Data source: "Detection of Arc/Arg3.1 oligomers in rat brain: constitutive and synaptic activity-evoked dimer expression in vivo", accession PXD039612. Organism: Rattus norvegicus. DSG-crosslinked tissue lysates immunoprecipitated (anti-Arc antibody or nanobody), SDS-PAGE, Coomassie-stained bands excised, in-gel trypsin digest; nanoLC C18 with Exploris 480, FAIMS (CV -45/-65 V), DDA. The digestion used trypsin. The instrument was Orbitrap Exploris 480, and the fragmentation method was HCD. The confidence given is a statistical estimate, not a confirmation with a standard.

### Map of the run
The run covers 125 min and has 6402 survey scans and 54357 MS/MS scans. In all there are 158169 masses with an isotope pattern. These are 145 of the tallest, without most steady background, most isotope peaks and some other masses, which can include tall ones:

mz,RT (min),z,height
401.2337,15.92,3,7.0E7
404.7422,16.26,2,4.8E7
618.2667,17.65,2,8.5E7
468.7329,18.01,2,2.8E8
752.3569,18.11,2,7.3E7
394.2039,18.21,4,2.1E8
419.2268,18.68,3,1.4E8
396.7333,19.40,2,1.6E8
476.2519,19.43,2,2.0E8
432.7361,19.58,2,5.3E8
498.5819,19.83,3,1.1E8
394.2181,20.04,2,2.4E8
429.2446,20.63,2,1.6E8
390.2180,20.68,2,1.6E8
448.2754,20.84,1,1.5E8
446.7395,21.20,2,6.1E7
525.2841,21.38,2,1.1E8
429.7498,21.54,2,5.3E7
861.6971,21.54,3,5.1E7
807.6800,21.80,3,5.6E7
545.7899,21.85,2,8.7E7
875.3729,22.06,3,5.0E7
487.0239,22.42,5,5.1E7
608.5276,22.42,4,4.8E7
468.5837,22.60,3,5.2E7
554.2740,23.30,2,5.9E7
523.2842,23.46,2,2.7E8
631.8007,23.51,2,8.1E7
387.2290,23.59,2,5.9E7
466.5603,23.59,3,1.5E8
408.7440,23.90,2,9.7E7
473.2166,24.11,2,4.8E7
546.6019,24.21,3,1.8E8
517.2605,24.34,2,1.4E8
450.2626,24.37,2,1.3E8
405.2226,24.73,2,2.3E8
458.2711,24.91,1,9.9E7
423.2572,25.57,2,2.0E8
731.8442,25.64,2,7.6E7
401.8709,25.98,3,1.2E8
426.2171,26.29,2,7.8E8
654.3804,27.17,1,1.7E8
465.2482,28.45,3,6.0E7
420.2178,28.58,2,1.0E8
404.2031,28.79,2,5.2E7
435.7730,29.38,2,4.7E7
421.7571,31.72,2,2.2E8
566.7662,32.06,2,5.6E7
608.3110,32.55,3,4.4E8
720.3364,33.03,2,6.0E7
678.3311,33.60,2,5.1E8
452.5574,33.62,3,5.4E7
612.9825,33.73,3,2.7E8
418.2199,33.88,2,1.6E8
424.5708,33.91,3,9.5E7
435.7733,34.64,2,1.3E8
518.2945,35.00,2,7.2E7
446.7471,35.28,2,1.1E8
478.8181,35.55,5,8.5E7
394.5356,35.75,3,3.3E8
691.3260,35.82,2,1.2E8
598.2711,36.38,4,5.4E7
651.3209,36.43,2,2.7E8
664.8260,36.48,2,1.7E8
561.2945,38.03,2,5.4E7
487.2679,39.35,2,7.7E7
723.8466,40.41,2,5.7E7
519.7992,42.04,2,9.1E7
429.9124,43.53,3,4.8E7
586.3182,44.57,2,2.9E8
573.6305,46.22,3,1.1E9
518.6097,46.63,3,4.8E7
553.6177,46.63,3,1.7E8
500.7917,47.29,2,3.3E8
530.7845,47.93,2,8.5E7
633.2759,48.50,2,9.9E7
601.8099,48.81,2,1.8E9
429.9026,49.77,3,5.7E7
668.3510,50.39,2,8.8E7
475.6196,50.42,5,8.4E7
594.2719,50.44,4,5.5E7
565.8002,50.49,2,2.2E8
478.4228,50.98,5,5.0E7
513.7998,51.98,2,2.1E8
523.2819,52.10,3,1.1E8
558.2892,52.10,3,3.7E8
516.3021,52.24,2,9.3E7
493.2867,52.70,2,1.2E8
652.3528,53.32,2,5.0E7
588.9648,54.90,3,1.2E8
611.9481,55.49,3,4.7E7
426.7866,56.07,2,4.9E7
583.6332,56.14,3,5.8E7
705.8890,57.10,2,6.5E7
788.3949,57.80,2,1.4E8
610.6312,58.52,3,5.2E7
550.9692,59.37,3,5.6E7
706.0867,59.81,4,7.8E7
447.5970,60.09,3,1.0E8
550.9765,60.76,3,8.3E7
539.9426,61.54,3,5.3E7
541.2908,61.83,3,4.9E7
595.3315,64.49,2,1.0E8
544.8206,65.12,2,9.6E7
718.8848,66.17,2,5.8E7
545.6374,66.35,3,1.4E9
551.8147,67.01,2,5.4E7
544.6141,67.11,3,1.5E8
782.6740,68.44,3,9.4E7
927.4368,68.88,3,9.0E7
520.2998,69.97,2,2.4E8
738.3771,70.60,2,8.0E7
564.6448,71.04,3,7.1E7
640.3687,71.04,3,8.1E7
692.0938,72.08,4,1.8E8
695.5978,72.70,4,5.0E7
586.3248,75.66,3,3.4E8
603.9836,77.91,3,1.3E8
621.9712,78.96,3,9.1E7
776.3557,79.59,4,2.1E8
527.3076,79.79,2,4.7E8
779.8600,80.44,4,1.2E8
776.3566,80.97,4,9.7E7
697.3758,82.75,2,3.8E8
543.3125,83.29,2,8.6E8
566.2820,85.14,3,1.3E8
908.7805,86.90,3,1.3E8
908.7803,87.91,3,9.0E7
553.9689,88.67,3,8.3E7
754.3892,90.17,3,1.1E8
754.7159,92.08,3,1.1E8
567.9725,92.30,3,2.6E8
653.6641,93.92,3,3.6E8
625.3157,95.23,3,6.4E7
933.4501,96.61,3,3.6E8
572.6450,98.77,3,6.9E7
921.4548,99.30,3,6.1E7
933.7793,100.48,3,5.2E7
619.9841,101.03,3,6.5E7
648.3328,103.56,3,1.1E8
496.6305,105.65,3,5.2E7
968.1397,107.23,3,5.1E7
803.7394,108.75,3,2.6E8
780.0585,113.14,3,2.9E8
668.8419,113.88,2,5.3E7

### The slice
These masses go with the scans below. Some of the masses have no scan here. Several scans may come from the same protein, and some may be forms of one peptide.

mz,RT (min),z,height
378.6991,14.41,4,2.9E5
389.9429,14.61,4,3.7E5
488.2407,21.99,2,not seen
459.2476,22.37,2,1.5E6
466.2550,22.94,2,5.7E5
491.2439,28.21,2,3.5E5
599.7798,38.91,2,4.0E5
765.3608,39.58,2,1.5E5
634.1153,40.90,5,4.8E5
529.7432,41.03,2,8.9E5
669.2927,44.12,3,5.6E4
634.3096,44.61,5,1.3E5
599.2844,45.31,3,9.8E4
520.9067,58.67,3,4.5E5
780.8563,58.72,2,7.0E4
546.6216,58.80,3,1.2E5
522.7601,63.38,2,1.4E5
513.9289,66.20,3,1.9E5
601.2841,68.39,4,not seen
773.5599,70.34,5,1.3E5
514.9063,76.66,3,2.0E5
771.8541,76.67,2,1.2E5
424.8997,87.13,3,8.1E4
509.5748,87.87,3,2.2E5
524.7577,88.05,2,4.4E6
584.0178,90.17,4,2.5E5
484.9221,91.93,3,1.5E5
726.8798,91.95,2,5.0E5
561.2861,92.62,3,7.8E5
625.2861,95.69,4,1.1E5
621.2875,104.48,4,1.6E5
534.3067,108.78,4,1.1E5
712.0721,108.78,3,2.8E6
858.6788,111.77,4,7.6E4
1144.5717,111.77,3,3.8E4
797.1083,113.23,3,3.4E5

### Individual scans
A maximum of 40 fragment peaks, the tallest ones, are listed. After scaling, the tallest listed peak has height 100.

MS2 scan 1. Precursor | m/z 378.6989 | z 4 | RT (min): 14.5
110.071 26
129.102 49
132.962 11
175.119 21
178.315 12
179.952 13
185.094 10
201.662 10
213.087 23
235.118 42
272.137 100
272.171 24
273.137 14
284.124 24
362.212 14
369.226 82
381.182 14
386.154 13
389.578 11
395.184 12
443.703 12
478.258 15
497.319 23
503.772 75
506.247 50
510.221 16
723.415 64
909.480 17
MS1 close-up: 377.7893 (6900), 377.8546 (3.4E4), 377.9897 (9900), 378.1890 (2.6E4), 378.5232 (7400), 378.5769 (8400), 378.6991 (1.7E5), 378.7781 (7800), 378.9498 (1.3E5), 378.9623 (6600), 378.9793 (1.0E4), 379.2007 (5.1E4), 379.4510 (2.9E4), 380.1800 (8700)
Potential peptides: {"RDPHPGEPEKPPR": "99%"}
Source protein: Myelin expression factor 2 (Myef2, A0A0G2K402)
Assignments: Imm-H 110.071, y1 175.119, b3 2+ 185.094, internal DP 213.087, internal PH 235.118, b2 272.137, y2 272.171, internal PGE 284.124, y6 2+ 362.212, y3 369.226, b7 2+ 395.184, y4 497.319, y9 2+ 503.772, b4 506.247, internal PGEPE 510.221, y6 723.415, y8 909.480

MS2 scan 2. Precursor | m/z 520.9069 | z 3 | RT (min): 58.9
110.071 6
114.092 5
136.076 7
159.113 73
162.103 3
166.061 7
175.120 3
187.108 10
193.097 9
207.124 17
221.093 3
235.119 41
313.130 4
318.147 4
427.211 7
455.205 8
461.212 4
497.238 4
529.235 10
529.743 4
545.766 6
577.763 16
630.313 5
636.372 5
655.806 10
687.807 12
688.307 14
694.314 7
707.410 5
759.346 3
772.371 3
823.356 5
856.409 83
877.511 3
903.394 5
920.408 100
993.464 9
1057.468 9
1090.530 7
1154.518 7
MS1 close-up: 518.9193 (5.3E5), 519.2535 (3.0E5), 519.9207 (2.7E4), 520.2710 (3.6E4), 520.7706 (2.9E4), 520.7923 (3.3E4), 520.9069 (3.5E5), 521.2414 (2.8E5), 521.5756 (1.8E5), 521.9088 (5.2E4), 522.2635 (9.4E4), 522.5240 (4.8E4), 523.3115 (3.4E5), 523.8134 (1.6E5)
Potential peptides: {"SVGYPHPEWM(+15.99)WR": "99%"}
Source protein: Neuroplastin (Nptn, P97546)
Assignments: Imm-H 110.071, Imm-Y 136.076, a2 159.113, y1 175.120, b2 187.108, internal GY-CO 193.097, internal PH-CO 207.124, internal GY 221.093, internal PH 235.119, internal GYP 318.147, internal GYPH 455.205, internal PHPE 461.212, y7-CH4SO 2+ 497.238, y7 2+ 529.235, y8-CH4SO 2+ 545.766, y8 2+ 577.763, y4-CH4SO 630.313, y10-CH4SO 2+ 655.806, y10 2+ 687.807, y10 2+ M+1 688.307, y4 694.314, y5 823.356, y6-CH4SO 856.409, y6 920.408, y7-CH4SO 993.464, y7 1057.468, y8 1154.518

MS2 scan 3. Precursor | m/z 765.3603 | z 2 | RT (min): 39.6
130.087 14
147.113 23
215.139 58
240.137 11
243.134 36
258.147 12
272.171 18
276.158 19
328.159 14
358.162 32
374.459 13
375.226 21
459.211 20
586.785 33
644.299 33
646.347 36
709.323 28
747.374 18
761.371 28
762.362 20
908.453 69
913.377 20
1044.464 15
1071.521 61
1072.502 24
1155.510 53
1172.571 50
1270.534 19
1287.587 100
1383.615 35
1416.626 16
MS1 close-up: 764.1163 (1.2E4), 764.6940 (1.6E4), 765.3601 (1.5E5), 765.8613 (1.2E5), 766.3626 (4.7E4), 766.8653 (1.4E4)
Potential peptides: {"LEDTYFDRDVEK": "99%"}
Source protein: Hydroxymethylglutaryl-CoA synthase, cytoplasmic (Hmgcs1, P17425)
Assignments: y1-NH3 130.087, y1 147.113, a2 215.139, b2 243.134, y2-H2O 258.147, y2 276.158, b3 358.162, y3 375.226, b4 459.211, y9 2+ 586.785, y10 2+ 644.299, y5 646.347, y6 761.371, y7 908.453, y8 1071.521, b9 1155.510, y9 1172.571, y10-NH3 1270.534, y10 1287.587, b11 1383.615, y11 1416.626

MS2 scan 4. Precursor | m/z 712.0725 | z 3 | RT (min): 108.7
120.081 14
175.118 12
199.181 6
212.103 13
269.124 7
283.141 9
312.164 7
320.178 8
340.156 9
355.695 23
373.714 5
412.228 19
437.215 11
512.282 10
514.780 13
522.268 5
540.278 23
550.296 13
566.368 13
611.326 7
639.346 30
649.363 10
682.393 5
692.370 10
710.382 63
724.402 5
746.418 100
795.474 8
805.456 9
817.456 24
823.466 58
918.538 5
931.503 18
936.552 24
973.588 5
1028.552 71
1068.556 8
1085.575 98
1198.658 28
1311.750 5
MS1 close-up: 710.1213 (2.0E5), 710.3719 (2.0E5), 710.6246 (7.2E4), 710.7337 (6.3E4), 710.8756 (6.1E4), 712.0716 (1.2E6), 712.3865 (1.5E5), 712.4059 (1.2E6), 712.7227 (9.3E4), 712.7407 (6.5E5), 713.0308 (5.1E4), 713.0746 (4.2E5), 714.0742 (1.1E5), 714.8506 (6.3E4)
Potential peptides: {"PTGGVGAVALLIGPNAPVIFDR": "99%"}
Source protein: Hydroxymethylglutaryl-CoA synthase, cytoplasmic (Hmgcs1, P17425)
Assignments: Imm-F 120.081, y1 175.118, internal PN 212.103, internal GPN 269.124, internal PNA 283.141, y6 2+ 373.714, y3 437.215, a7 512.282, y9 2+ 514.780, b7-H2O 522.268, b7 540.278, y4 550.296, b8 639.346, y5 649.363, a9 682.393, b9-H2O 692.370, b9 710.382, y6 746.418, a10 795.474, b10-H2O 805.456, y7 817.456, b10 823.466, b11-H2O 918.538, y8 931.503, b11 936.552, y9 1028.552, y10-NH3 1068.556, y10 1085.575, y11 1198.658, y12 1311.750

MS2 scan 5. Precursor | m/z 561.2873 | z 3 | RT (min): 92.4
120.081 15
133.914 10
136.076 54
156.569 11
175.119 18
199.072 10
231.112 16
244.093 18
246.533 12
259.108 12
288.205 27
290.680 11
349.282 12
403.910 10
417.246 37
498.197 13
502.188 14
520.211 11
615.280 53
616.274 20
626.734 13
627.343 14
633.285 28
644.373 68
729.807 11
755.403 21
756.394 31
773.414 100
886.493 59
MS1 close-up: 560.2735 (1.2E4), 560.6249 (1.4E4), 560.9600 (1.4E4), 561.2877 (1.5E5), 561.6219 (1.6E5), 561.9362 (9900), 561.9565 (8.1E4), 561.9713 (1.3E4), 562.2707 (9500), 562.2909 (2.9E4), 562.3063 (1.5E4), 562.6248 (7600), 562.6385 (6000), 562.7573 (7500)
Potential peptides: {"EFENLYIENLELR": "99%"}
Source protein: WD repeat-containing protein 37 (Wdr37, A0ABK0LE87)
Assignments: Imm-F 120.081, Imm-Y 136.076, y1 175.119, internal EN 244.093, b2-H2O 259.108, y2 288.205, y3 417.246, b4-H2O 502.188, b4 520.211, b5-H2O 615.280, y5-NH3 627.343, b5 633.285, y5 644.373, y6-H2O 755.403, y6-NH3 756.394, y6 773.414, y7 886.493

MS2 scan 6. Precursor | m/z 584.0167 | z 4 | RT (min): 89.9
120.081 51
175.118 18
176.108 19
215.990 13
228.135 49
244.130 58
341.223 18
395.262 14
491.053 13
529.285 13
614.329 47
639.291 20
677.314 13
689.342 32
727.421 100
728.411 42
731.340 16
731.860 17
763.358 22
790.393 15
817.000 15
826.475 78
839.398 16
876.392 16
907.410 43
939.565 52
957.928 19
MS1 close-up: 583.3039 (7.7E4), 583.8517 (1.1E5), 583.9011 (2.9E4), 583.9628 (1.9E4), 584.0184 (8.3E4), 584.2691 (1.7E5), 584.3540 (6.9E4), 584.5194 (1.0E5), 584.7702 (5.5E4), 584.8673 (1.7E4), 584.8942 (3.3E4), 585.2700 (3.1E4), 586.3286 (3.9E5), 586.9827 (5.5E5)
Potential peptides: unassigned

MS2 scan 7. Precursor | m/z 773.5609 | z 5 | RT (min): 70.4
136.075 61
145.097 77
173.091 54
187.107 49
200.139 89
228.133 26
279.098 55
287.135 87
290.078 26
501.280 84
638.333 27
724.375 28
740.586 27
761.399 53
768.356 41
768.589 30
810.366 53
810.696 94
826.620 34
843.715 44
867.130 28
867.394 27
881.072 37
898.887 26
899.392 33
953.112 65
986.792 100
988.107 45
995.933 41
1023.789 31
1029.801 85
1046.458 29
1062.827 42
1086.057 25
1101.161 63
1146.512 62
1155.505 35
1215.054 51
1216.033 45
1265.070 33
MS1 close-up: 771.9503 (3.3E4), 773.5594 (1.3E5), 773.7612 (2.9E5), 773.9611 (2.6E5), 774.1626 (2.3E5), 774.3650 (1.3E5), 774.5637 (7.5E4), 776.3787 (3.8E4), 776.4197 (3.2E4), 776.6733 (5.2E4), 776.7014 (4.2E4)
Potential peptides: {"TANLYDVETSELVHSLTGHDQELTHC(+57.02)C(+71.04)THPTQR": "65%"}
Source protein: WD repeat-containing protein 37 (Wdr37, A0ABK0LE87), if the peptide is right
Assignments: Imm-Y 136.075, a2 145.097, b2 173.091, internal NL-CO 200.139, internal NL 228.133, internal YD 279.098, b3 287.135, y4 501.280, y5 638.333, y12-H2O 2+ 768.356, y20 3+ 810.366, y20 3+ M+1 810.696, y22 3+ 881.072, y14 2+ 898.887, y14 2+ M+1 899.392, y24 3+ 953.112, y25 3+ 986.792, y16 2+ 995.933, y26 3+ 1029.801, y17 2+ 1046.458, y27 3+ 1062.827, y28 3+ 1101.161, y19 2+ 1146.512, y29 3+ 1155.505, y20 2+ 1215.054

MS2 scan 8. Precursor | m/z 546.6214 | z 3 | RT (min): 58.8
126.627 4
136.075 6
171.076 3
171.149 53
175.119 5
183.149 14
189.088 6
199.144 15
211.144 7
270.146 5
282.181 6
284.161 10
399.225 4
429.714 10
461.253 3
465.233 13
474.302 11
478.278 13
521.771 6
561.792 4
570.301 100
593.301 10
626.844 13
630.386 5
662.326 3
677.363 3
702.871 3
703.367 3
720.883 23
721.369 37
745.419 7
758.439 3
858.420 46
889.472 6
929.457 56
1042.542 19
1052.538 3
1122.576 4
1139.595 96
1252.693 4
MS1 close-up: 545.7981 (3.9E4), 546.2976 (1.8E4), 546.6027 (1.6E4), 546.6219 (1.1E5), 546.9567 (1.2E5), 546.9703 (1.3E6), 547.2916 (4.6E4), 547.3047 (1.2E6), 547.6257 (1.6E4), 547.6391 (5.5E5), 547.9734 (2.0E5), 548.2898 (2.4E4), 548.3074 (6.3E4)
Potential peptides: {"VTVNTAYGSN(+0.98)GVSVLR": "85%"}
Source protein: Neuroplastin (Nptn, P97546)
Assignments: Imm-Y 136.075, y1 175.119, b3-H2O 282.181, y4 474.302, y7 745.419, y9 889.472, y10 1052.538

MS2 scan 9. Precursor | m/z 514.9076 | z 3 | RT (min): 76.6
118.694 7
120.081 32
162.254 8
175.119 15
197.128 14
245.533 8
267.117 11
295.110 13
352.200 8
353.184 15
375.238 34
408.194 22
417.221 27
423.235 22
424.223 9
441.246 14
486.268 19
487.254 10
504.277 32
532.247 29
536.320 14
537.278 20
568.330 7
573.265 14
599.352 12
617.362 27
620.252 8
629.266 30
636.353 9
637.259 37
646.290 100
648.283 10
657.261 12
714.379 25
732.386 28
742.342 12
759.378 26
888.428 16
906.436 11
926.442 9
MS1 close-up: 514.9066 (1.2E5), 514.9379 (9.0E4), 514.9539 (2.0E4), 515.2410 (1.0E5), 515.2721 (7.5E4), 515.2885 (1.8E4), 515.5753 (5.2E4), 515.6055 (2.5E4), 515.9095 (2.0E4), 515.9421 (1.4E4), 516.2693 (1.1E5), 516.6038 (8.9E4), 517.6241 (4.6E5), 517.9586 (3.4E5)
Potential peptides: {"M(+15.99)FLNDFLNDQNR": "99%"}
Source protein: Hydroxymethylglutaryl-CoA synthase, cytoplasmic (Hmgcs1, P17425)
Assignments: Imm-F 120.081, y1 175.119, a2 267.117, b2 295.110, b3 408.194, y3 417.221, y4 532.247, b5-CH4SO 573.265, y5-NH3 629.266, b5 637.259, y5 646.290, y6-NH3 742.342, y6 759.378, y7-H2O 888.428, y7 906.436

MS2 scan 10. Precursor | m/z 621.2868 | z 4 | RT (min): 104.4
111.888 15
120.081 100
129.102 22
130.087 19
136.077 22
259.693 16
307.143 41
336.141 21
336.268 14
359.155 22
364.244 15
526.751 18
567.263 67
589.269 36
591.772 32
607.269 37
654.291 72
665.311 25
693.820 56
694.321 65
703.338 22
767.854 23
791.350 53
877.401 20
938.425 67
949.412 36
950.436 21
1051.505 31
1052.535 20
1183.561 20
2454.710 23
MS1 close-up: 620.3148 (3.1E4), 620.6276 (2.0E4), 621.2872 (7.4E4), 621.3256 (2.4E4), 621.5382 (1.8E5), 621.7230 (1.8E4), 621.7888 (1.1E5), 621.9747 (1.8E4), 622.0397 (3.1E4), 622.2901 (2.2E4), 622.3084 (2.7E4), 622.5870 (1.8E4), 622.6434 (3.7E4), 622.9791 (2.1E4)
Potential peptides: {"DKDFTLNDFGFMIFHSPYC(+57.02)K": "99%"}
Source protein: Hydroxymethylglutaryl-CoA synthase, cytoplasmic (Hmgcs1, P17425)
Assignments: Imm-F 120.081, y1-H2O 129.102, y1-NH3 130.087, Imm-Y 136.077, y2 307.143, b3 359.155, y4 567.263, b5-H2O 589.269, y9 2+ 591.772, b5 607.269, y5 654.291, y10 2+ 665.311, y11 2+ 693.820, y11 2+ M+1 694.321, b6-NH3 703.338, y6 791.350, y7 938.425, b8 949.412, y8 1051.505

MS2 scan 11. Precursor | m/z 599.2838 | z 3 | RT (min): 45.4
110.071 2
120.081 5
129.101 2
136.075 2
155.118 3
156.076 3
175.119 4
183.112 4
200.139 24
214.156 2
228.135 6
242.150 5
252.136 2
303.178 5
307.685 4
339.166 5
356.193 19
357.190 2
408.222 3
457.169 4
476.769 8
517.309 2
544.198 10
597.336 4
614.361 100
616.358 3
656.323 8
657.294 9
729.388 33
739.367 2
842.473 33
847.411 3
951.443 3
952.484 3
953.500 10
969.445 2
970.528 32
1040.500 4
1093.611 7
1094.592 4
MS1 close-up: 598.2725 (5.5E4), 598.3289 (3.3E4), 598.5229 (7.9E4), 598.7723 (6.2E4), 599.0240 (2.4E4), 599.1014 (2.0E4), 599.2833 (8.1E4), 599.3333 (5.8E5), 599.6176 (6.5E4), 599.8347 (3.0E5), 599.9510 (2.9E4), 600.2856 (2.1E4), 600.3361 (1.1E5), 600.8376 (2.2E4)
Potential peptides: {"LPATSGEPESAVISN(+0.98)GEH": "85%"}
Source protein: Hydroxymethylglutaryl-CoA synthase, cytoplasmic (Hmgcs1, P17425)
Assignments: Imm-H 110.071, y1 156.076, y4 457.169, y5 544.198, b7 656.323, y6 657.294, b10-H2O 951.443, b10 969.445, b11 1040.500

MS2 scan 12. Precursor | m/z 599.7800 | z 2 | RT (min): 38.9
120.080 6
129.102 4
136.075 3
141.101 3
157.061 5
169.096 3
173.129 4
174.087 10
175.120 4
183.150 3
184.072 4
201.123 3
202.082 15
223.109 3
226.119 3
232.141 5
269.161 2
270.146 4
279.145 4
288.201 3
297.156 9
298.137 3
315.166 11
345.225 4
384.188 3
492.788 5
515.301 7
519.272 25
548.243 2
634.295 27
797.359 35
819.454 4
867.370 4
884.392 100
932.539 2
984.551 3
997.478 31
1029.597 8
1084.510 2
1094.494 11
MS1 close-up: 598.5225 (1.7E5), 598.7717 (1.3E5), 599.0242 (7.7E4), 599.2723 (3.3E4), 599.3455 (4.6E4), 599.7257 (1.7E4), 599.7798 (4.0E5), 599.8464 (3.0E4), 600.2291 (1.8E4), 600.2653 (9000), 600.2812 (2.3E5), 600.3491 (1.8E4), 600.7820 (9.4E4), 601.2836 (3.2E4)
Potential peptides: {"NSLSYDC(+71.04)IGR": "90%"}
Source protein: Hydroxymethylglutaryl-CoA synthase, cytoplasmic (Hmgcs1, P17425)
Assignments: Imm-Y 136.075, internal SL-CO 173.129, a2 174.087, y1 175.120, b2-H2O 184.072, internal SL 201.123, b2 202.082, y2 232.141, b3-H2O 297.156, b3-NH3 298.137, b3 315.166, y3 345.225, b4-H2O 384.188, y4 519.272, y5 634.295, y6 797.359, y7-NH3 867.370, y7 884.392, y8 997.478, y9 1084.510

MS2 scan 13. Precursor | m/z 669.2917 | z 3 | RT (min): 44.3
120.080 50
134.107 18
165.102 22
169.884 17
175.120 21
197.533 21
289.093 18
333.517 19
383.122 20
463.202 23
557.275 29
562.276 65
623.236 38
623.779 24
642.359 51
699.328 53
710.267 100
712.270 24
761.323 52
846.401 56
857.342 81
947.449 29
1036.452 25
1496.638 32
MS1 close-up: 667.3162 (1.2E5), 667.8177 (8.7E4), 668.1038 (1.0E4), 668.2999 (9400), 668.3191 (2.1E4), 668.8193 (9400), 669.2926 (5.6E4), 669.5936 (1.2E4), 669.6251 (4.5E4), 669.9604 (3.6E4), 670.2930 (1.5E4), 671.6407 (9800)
Potential peptides: {"FQPHPGQEDLFSC(+57.02)C(+57.02)QR": "90%"}
Source protein: Major facilitator superfamily domain-containing protein 4A (Mfsd4a, A0A0G2K6P5)
Assignments: Imm-F 120.080, y1 175.120, y3 463.202, y4 623.236, y5 710.267, y6 857.342, b9 1036.452, y12 1496.638

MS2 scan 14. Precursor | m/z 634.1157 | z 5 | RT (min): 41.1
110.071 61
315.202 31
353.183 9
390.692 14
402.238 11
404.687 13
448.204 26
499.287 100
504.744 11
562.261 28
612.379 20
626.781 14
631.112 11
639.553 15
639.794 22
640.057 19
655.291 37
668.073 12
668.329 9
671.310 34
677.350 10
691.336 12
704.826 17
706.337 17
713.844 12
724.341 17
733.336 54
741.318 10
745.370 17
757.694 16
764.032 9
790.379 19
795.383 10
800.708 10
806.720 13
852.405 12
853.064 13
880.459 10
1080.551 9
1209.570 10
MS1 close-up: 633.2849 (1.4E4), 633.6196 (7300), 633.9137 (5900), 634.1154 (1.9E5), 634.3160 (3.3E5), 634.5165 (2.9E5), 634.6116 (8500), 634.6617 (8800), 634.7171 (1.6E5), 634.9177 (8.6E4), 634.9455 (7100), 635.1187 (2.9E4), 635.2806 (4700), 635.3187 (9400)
Potential peptides: {"RPSTNDHSLDEGVGLVHSNTATEHIPSPAK": "99%"}
Source protein: Hydroxymethylglutaryl-CoA synthase, cytoplasmic (Hmgcs1, P17425)
Assignments: Imm-H 110.071, y3 315.202, internal PSPA 353.183, y4 402.238, b7 2+ 404.687, b8 2+ 448.204, y5 499.287, b9 2+ 504.744, b10 2+ 562.261, y6 612.379, b11 2+ 626.781, b12 2+ 655.291, y13-NH3 2+ 668.329, b6 671.310, b13 2+ 704.826, b20 3+ 706.337, b14 2+ 733.336, y14 2+ 745.370, b23 3+ 806.720, b24 3+ 852.405, b23 2+ 1209.570

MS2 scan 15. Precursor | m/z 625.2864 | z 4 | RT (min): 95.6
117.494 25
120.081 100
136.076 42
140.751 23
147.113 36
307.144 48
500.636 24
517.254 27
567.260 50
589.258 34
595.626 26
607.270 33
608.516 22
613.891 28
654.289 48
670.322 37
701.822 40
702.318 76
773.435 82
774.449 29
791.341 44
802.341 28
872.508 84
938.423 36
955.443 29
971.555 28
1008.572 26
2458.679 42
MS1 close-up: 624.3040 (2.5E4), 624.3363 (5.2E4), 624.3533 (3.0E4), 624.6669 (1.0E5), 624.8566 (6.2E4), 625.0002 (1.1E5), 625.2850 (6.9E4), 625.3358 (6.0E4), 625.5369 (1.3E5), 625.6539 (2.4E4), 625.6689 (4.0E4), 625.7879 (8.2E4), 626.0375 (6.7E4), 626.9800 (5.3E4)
Relative to scan 10, this peptide measures about 16.00 Da heavier. Shared peaks include scan 10's b5, y2, y4, y5, y6 and y7. Shifted by that mass, divided by the ion's charge: that scan's y11 2+ to 701.822.
Potential peptides: {"DKDFTLNDFGFM(+15.99)IFHSPYC(+57.02)K": "90%"}
Source protein: Hydroxymethylglutaryl-CoA synthase, cytoplasmic (Hmgcs1, P17425)
Assignments: Imm-F 120.081, Imm-Y 136.076, y1 147.113, y2 307.144, y8-H2O 2+ 517.254, y4 567.260, b5-H2O 589.258, b5 607.270, y5 654.289, y11 2+ 701.822, y6 791.341, y7 938.423

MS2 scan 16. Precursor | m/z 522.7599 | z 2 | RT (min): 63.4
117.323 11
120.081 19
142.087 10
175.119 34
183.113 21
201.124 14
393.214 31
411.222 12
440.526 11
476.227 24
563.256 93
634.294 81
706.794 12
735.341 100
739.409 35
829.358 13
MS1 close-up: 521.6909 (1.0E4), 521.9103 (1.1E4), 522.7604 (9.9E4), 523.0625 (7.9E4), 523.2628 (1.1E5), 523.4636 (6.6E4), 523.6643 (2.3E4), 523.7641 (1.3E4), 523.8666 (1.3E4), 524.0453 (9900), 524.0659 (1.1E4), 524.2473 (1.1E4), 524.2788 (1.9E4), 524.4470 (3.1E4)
Potential peptides: {"(-17.03)-QVVTASWDR": "99%"}
Source protein: WD repeat-containing protein 37 (Wdr37, A0ABK0LE87)
Assignments: y1 175.119, a2 183.113, internal VT 201.124, b4-H2O 393.214, b4 411.222, y3 476.227, y4 563.256, y5 634.294, y6 735.341

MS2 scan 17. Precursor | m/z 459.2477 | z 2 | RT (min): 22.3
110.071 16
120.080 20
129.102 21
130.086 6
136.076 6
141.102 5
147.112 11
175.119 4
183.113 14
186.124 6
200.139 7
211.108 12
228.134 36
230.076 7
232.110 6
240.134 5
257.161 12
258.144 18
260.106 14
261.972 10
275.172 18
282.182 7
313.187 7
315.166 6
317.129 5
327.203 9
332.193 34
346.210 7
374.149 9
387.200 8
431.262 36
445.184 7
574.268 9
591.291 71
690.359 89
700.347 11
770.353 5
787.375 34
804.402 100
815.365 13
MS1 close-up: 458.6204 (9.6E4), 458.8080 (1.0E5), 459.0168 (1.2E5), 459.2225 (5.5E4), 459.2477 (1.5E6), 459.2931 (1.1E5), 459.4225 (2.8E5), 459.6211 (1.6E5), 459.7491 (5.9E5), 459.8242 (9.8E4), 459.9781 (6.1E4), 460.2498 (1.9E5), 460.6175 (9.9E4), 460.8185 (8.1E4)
Potential peptides: {"INVC(+57.02)VGQK": "99%"}
Source protein: WD repeat-containing protein 37 (Wdr37, A0ABK0LE87)
Assignments: y1-H2O 129.102, y1-NH3 130.086, y1 147.112, a2 200.139, b2-NH3 211.108, b2 228.134, internal VC(+57.02)-CO 232.110, y2-H2O 257.161, y2-NH3 258.144, internal VC(+57.02) 260.106, y2 275.172, y3-NH3 315.166, internal C(+57.02)VG 317.129, b3 327.203, y3 332.193, internal NVC(+57.02) 374.149, y4 431.262, internal C(+57.02)VGQ 445.184, y5-NH3 574.268, y5 591.291, y6 690.359, y7-NH3 787.375, y7 804.402

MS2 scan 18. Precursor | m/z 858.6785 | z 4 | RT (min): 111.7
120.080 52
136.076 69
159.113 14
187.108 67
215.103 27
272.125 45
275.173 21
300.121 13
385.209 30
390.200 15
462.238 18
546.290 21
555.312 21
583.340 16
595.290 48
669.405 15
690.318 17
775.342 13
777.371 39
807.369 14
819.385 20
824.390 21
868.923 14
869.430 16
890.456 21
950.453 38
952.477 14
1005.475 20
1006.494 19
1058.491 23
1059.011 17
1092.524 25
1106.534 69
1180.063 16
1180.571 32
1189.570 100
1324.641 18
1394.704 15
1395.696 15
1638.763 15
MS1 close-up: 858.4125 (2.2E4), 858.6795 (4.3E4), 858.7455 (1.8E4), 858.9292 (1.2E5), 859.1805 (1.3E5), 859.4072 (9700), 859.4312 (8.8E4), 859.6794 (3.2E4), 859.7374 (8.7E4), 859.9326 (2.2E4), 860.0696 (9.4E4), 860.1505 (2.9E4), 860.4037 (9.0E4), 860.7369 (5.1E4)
Potential peptides: {"DVGIVALEIYFPSQYVDQAELEKYDGVDAGK": "99%"}
Source protein: Hydroxymethylglutaryl-CoA synthase, cytoplasmic (Hmgcs1, P17425)
Assignments: Imm-F 120.080, Imm-Y 136.076, a2 187.108, b2 215.103, b3 272.125, y3 275.173, b4 385.209, y4 390.200, y6 546.290, b6 555.312, y15 2+ 819.385, y16 2+ 868.923, y16 2+ M+1 869.430, y17 2+ 950.453, y9 952.477, y18-H2O 2+ 1005.475, y20 2+ 1106.534, y21 2+ 1180.063, y21 2+ M+1 1180.571

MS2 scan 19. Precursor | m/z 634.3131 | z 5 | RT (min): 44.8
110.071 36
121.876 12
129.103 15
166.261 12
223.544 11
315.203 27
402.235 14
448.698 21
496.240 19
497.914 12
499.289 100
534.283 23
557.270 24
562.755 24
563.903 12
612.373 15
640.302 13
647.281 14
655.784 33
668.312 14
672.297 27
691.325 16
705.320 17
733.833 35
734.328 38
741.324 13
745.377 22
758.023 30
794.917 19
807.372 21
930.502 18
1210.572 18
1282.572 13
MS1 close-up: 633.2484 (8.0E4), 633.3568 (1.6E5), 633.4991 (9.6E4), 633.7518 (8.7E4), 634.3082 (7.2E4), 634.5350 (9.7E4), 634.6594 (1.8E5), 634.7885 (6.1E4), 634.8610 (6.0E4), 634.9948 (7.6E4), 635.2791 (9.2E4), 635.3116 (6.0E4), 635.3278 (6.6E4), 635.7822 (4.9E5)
Relative to scan 14, this peptide measures about 0.99 Da heavier. The peaks in common include that scan's y3, y4, y5, y6 and y14 2+. Moved by the same mass, divided by the ion's charge: that scan's b6 to 672.297, b8 2+ to 448.698, b10 2+ to 562.755, b12 2+ to 655.784, b13 2+ to 705.320.
Potential peptides: {"RPSTN(+0.98)DHSLDEGVGLVHSNTATEHIPSPAK": "85%"}
Source protein: Hydroxymethylglutaryl-CoA synthase, cytoplasmic (Hmgcs1, P17425)
Assignments: Imm-H 110.071, y1-H2O 129.103, y3 315.203, y4 402.235, b8 2+ 448.698, b9-H2O 2+ 496.240, y5 499.289, b5 557.270, b10 2+ 562.755, y6 612.373, b12 2+ 655.784, b6 672.297, b13 2+ 705.320, b14 2+ 733.833, b14 2+ M+1 734.328, y14 2+ 745.377, y15 2+ 794.917

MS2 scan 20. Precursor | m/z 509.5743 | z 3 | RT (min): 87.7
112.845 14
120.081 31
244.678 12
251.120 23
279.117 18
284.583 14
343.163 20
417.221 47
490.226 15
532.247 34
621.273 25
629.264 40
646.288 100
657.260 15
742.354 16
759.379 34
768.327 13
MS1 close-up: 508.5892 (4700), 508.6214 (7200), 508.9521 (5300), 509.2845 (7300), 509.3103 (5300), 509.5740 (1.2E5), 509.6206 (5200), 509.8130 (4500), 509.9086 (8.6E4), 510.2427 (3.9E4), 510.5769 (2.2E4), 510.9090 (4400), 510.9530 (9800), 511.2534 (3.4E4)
Compared with scan 9, the neutral mass is about 16.00 Da lighter. The peaks in common include scan 9's y3, y4, y5 and y6. Moved by the same mass: that scan's b2 to 279.117, b5 to 621.273.
Potential peptides: {"MFLNDFLNDQNR": "99%"}
Source protein: Hydroxymethylglutaryl-CoA synthase, cytoplasmic (Hmgcs1, P17425)
Assignments: Imm-F 120.081, a2 251.120, b2 279.117, internal LND 343.163, y3 417.221, internal FLND 490.226, y4 532.247, b5 621.273, y5-NH3 629.264, y5 646.288, y6-NH3 742.354, y6 759.379, b6 768.327

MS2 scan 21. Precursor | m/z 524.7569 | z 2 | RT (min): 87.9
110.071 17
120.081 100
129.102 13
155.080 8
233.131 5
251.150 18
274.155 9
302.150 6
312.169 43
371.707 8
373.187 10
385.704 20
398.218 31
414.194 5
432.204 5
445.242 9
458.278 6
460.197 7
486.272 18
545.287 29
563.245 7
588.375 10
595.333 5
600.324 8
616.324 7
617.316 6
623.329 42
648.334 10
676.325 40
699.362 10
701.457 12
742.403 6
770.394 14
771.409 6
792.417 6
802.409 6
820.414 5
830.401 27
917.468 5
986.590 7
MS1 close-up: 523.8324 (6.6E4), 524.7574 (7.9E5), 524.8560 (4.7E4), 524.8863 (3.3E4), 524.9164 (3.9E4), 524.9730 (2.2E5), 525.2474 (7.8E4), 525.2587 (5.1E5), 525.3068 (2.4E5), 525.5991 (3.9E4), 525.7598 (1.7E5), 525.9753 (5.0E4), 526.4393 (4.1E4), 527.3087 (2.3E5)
Potential peptides: unassigned

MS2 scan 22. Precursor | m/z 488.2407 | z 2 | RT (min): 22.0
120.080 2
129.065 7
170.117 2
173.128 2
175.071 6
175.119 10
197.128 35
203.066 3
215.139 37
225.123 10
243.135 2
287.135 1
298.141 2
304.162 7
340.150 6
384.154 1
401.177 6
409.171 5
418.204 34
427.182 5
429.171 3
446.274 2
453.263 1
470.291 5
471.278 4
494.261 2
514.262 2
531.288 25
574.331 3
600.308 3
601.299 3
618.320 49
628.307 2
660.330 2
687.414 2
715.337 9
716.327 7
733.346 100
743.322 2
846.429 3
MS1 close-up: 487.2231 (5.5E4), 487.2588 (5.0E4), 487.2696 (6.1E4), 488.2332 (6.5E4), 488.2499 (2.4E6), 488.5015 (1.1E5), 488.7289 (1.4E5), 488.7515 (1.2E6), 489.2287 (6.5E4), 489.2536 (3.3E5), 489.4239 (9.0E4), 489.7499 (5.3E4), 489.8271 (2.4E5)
Potential peptides: {"EIDSLNER": "99%"}
Source protein: WD repeat-containing protein 37 (Wdr37, A0ABK0LE87)
Assignments: internal DS-CO 175.071, y1 175.119, internal DS 203.066, a2 215.139, b2-H2O 225.123, b2 243.135, y2-NH3 287.135, y2 304.162, b3-H2O 340.150, y3-NH3 401.177, y3 418.204, b4-H2O 427.182, y4-NH3 514.262, y4 531.288, y5-H2O 600.308, y5-NH3 601.299, y5 618.320, y6-H2O 715.337, y6-NH3 716.327, y6 733.346, y7 846.429

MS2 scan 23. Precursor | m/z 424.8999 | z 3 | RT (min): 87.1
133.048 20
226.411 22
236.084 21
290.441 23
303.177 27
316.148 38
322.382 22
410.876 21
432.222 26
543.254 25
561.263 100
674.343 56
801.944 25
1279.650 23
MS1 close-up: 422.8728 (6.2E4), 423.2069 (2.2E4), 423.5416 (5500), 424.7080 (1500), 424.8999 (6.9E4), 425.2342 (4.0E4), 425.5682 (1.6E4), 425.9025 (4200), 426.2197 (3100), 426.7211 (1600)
Potential peptides: {"DSLVALLEEQR": "99%"}
Source protein: F-actin monooxygenase (Mical3, A0A8I6A4K7)
Assignments: y2 303.177, b3 316.148, y3 432.222, y4-H2O 543.254, y4 561.263, y5 674.343

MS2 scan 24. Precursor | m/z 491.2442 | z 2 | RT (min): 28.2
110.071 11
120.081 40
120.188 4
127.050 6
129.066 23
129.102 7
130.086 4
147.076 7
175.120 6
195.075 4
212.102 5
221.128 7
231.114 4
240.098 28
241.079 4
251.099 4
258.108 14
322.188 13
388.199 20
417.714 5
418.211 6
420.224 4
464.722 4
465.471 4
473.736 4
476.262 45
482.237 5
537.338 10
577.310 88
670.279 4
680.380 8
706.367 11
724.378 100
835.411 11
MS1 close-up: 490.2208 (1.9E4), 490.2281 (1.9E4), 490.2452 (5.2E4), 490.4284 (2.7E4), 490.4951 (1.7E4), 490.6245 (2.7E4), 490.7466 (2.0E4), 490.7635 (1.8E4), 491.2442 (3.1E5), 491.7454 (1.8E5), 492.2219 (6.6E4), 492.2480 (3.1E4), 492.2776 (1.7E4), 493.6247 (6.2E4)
Potential peptides: none found

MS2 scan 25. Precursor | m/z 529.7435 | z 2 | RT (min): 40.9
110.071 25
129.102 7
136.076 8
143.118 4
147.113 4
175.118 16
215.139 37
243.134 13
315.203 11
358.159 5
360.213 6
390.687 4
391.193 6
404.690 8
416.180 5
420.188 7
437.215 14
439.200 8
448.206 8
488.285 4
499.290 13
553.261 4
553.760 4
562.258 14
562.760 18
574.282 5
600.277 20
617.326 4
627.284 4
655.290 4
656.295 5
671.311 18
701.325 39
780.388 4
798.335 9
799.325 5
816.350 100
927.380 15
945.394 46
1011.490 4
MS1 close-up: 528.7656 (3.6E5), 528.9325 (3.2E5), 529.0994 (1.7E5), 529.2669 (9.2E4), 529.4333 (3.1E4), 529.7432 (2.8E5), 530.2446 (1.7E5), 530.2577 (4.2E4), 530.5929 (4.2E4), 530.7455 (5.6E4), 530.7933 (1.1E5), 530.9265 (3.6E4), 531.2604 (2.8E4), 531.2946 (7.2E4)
Relative to scan 3, the neutral mass is about 471.23 Da lighter. Recurring here: scan 3's b2 and b3. Moved by the same mass: scan 3's y5 to 175.118 (y1 here), y7 to 437.215 (y3 here), y8 to 600.277 (y4 here), y9 to 701.325 (y5 here), y10 to 816.350 (y6 here).
Potential peptides: {"LEDTYFDR": "99%"}
Source protein: Hydroxymethylglutaryl-CoA synthase, cytoplasmic (Hmgcs1, P17425)
Assignments: Imm-Y 136.076, y1 175.118, a2 215.139, b2 243.134, b3 358.159, y3-NH3 420.188, y3 437.215, y4 600.277, y5 701.325, y6-H2O 798.335, y6-NH3 799.325, y6 816.350, y7-H2O 927.380, y7 945.394

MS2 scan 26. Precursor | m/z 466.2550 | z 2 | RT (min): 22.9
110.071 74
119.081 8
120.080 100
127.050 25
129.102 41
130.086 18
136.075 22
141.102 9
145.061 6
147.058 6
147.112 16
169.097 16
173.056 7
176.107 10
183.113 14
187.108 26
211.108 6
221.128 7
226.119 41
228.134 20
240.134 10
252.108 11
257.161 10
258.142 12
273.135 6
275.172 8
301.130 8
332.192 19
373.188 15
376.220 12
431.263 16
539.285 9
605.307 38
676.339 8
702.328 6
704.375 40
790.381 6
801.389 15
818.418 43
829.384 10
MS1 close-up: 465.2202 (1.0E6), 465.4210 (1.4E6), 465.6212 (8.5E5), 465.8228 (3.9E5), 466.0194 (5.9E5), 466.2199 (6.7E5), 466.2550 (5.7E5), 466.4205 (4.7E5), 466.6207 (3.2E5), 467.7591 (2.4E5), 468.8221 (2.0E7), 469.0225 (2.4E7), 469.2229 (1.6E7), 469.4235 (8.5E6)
Compared with scan 17, this peptide measures about 14.01 Da heavier. Recurring here: that scan's b2, y1, y2, y3 and y4. Shifted by that mass: scan 17's y5 to 605.307, y6 to 704.375, y7 to 818.418.
Potential peptides: {"INVC(+71.04)VGQK": "90%"}
Source protein: WD repeat-containing protein 37 (Wdr37, A0ABK0LE87)
Assignments: y1-H2O 129.102, y1-NH3 130.086, y1 147.112, b2-NH3 211.108, b2 228.134, y2-H2O 257.161, y2-NH3 258.142, y2 275.172, y3 332.192, internal VC(+71.04)V 373.188, y4 431.263, y5 605.307, y6 704.375, y7-NH3 801.389, y7 818.418

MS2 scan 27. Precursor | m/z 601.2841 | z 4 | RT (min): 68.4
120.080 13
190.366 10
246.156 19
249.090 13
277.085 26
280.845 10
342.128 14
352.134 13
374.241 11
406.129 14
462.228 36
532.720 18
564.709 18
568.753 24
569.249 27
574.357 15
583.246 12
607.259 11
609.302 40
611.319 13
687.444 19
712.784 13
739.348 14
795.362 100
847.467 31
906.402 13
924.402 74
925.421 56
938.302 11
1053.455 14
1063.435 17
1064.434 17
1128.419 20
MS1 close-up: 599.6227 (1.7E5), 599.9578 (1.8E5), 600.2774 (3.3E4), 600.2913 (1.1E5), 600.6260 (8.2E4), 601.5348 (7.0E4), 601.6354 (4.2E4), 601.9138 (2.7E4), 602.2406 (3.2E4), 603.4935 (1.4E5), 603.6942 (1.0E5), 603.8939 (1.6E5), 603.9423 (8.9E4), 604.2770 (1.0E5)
Potential peptides: {"M(+15.99)GFC(+57.02)TDREDINSLC(+57.02)LTVVQK": "90%"}
Source protein: Hydroxymethylglutaryl-CoA synthase, cytoplasmic (Hmgcs1, P17425)
Assignments: Imm-F 120.080, b3 352.134, y3 374.241, b9 2+ 564.709, y5 574.357, y6 687.444, b12-H2O 2+ 712.784, y7 847.467, b9 1128.419

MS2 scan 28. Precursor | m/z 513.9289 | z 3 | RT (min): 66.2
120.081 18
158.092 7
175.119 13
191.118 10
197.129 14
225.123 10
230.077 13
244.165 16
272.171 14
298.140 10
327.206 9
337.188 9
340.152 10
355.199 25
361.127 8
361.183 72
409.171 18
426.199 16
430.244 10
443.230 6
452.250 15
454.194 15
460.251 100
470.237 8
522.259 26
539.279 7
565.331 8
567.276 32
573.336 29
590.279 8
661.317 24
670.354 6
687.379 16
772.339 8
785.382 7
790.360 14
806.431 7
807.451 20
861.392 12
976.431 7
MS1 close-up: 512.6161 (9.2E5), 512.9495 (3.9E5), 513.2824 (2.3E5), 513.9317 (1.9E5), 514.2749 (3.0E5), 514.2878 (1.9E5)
Potential peptides: {"PGSLPLNAEAC(+57.02)WPK": "90%"}
Source protein: Hydroxymethylglutaryl-CoA synthase, cytoplasmic (Hmgcs1, P17425)
Assignments: y2 244.165, b4-H2O 337.188, b4 355.199, y3 430.244, b5 452.250, b6 565.331, y4 590.279, y5 661.317, y6-H2O 772.339, y6 790.360, y7 861.392

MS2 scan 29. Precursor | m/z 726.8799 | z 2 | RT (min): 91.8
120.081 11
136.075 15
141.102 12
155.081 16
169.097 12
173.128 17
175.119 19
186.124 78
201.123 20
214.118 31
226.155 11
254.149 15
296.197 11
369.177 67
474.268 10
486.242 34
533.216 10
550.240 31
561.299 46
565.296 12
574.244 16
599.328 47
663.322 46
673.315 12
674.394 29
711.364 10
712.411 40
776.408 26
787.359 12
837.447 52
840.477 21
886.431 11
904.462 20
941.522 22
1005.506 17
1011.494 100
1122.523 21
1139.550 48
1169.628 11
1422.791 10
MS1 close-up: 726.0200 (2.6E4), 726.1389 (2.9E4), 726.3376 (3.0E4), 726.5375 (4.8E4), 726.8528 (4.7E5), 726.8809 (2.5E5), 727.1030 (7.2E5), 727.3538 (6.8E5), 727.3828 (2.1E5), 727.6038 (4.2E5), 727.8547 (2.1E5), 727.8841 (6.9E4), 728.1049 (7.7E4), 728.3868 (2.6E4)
Potential peptides: {"LSIQC(+71.04)YLSALDR": "90%"}
Source protein: Hydroxymethylglutaryl-CoA synthase, cytoplasmic (Hmgcs1, P17425)
Assignments: Imm-Y 136.075, a2 173.128, y1 175.119, b2 201.123, b3-H2O 296.197, y4 474.268, y5 561.299, y7 837.447, y8 1011.494, y9-NH3 1122.523, y9 1139.550

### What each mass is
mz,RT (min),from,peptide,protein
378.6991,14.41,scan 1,RDPHPGEPEKPPR,Myef2
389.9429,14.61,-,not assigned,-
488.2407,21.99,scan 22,EIDSLNER,Wdr37
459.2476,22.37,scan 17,INVC(+57.02)VGQK,Wdr37
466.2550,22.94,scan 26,INVC(+71.04)VGQK,Wdr37
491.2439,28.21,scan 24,not assigned,-
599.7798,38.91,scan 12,NSLSYDC(+71.04)IGR,Hmgcs1
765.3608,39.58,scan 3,LEDTYFDRDVEK,Hmgcs1
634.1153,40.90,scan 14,RPSTNDHSLDEGVGLVHSNTATEHIPSPAK,Hmgcs1
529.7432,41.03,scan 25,LEDTYFDR,Hmgcs1
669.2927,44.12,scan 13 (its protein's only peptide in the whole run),FQPHPGQEDLFSC(+57.02)C(+57.02)QR,Mfsd4a (rests on one peptide)
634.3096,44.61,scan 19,RPSTN(+0.98)DHSLDEGVGLVHSNTATEHIPSPAK,Hmgcs1
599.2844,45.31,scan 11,LPATSGEPESAVISN(+0.98)GEH,Hmgcs1
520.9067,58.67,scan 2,SVGYPHPEWM(+15.99)WR,Nptn
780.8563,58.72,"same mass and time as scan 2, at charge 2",SVGYPHPEWM(+15.99)WR,Nptn
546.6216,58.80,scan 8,VTVNTAYGSN(+0.98)GVSVLR,Nptn
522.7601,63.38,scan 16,(-17.03)-QVVTASWDR,Wdr37
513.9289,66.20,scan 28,PGSLPLNAEAC(+57.02)WPK,Hmgcs1
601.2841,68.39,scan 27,M(+15.99)GFC(+57.02)TDREDINSLC(+57.02)LTVVQK,Hmgcs1
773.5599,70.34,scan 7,TANLYDVETSELVHSLTGHDQELTHC(+57.02)C(+71.04)THPTQR (uncertain),"Wdr37, if the peptide is right"
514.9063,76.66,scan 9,M(+15.99)FLNDFLNDQNR,Hmgcs1
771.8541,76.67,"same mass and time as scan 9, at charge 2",M(+15.99)FLNDFLNDQNR,Hmgcs1
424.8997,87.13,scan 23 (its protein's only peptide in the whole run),DSLVALLEEQR,Mical3 (rests on one peptide)
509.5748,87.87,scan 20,MFLNDFLNDQNR,Hmgcs1
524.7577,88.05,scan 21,not assigned,-
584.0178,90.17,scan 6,not assigned,-
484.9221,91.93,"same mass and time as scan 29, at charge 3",LSIQC(+71.04)YLSALDR,Hmgcs1
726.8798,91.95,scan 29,LSIQC(+71.04)YLSALDR,Hmgcs1
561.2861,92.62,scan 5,EFENLYIENLELR,Wdr37
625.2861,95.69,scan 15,DKDFTLNDFGFM(+15.99)IFHSPYC(+57.02)K,Hmgcs1
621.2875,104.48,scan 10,DKDFTLNDFGFMIFHSPYC(+57.02)K,Hmgcs1
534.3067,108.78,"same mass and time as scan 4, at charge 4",PTGGVGAVALLIGPNAPVIFDR,Hmgcs1
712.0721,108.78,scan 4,PTGGVGAVALLIGPNAPVIFDR,Hmgcs1
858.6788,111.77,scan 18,DVGIVALEIYFPSQYVDQAELEKYDGVDAGK,Hmgcs1
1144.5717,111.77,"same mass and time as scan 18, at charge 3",DVGIVALEIYFPSQYVDQAELEKYDGVDAGK,Hmgcs1
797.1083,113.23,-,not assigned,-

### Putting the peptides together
- Scans 2 and 8: 2 peptides of Neuroplastin (Nptn, P97546). These scans cover residues 87-102 and 260-271 of its 393 residues.
- Scans 3, 4, 9, 10, 11, 12, 14, 15, 18, 19, 20, 25, 27, 28 and 29: 12 peptides of Hydroxymethylglutaryl-CoA synthase, cytoplasmic (Hmgcs1, P17425). These scans cover residues 2-46, 56-75, 80-89, 170-191, 220-231, 250-269, 278-289, 306-317, 469-498 and 503-520 of its 520 residues.
- Scans 5, 16, 17, 22 and 26: 4 peptides of WD repeat-containing protein 37 (Wdr37, A0ABK0LE87). These scans cover residues 68-80, 82-89, 297-305 and 416-423 of its 496 residues. Scan 7 may belong here too.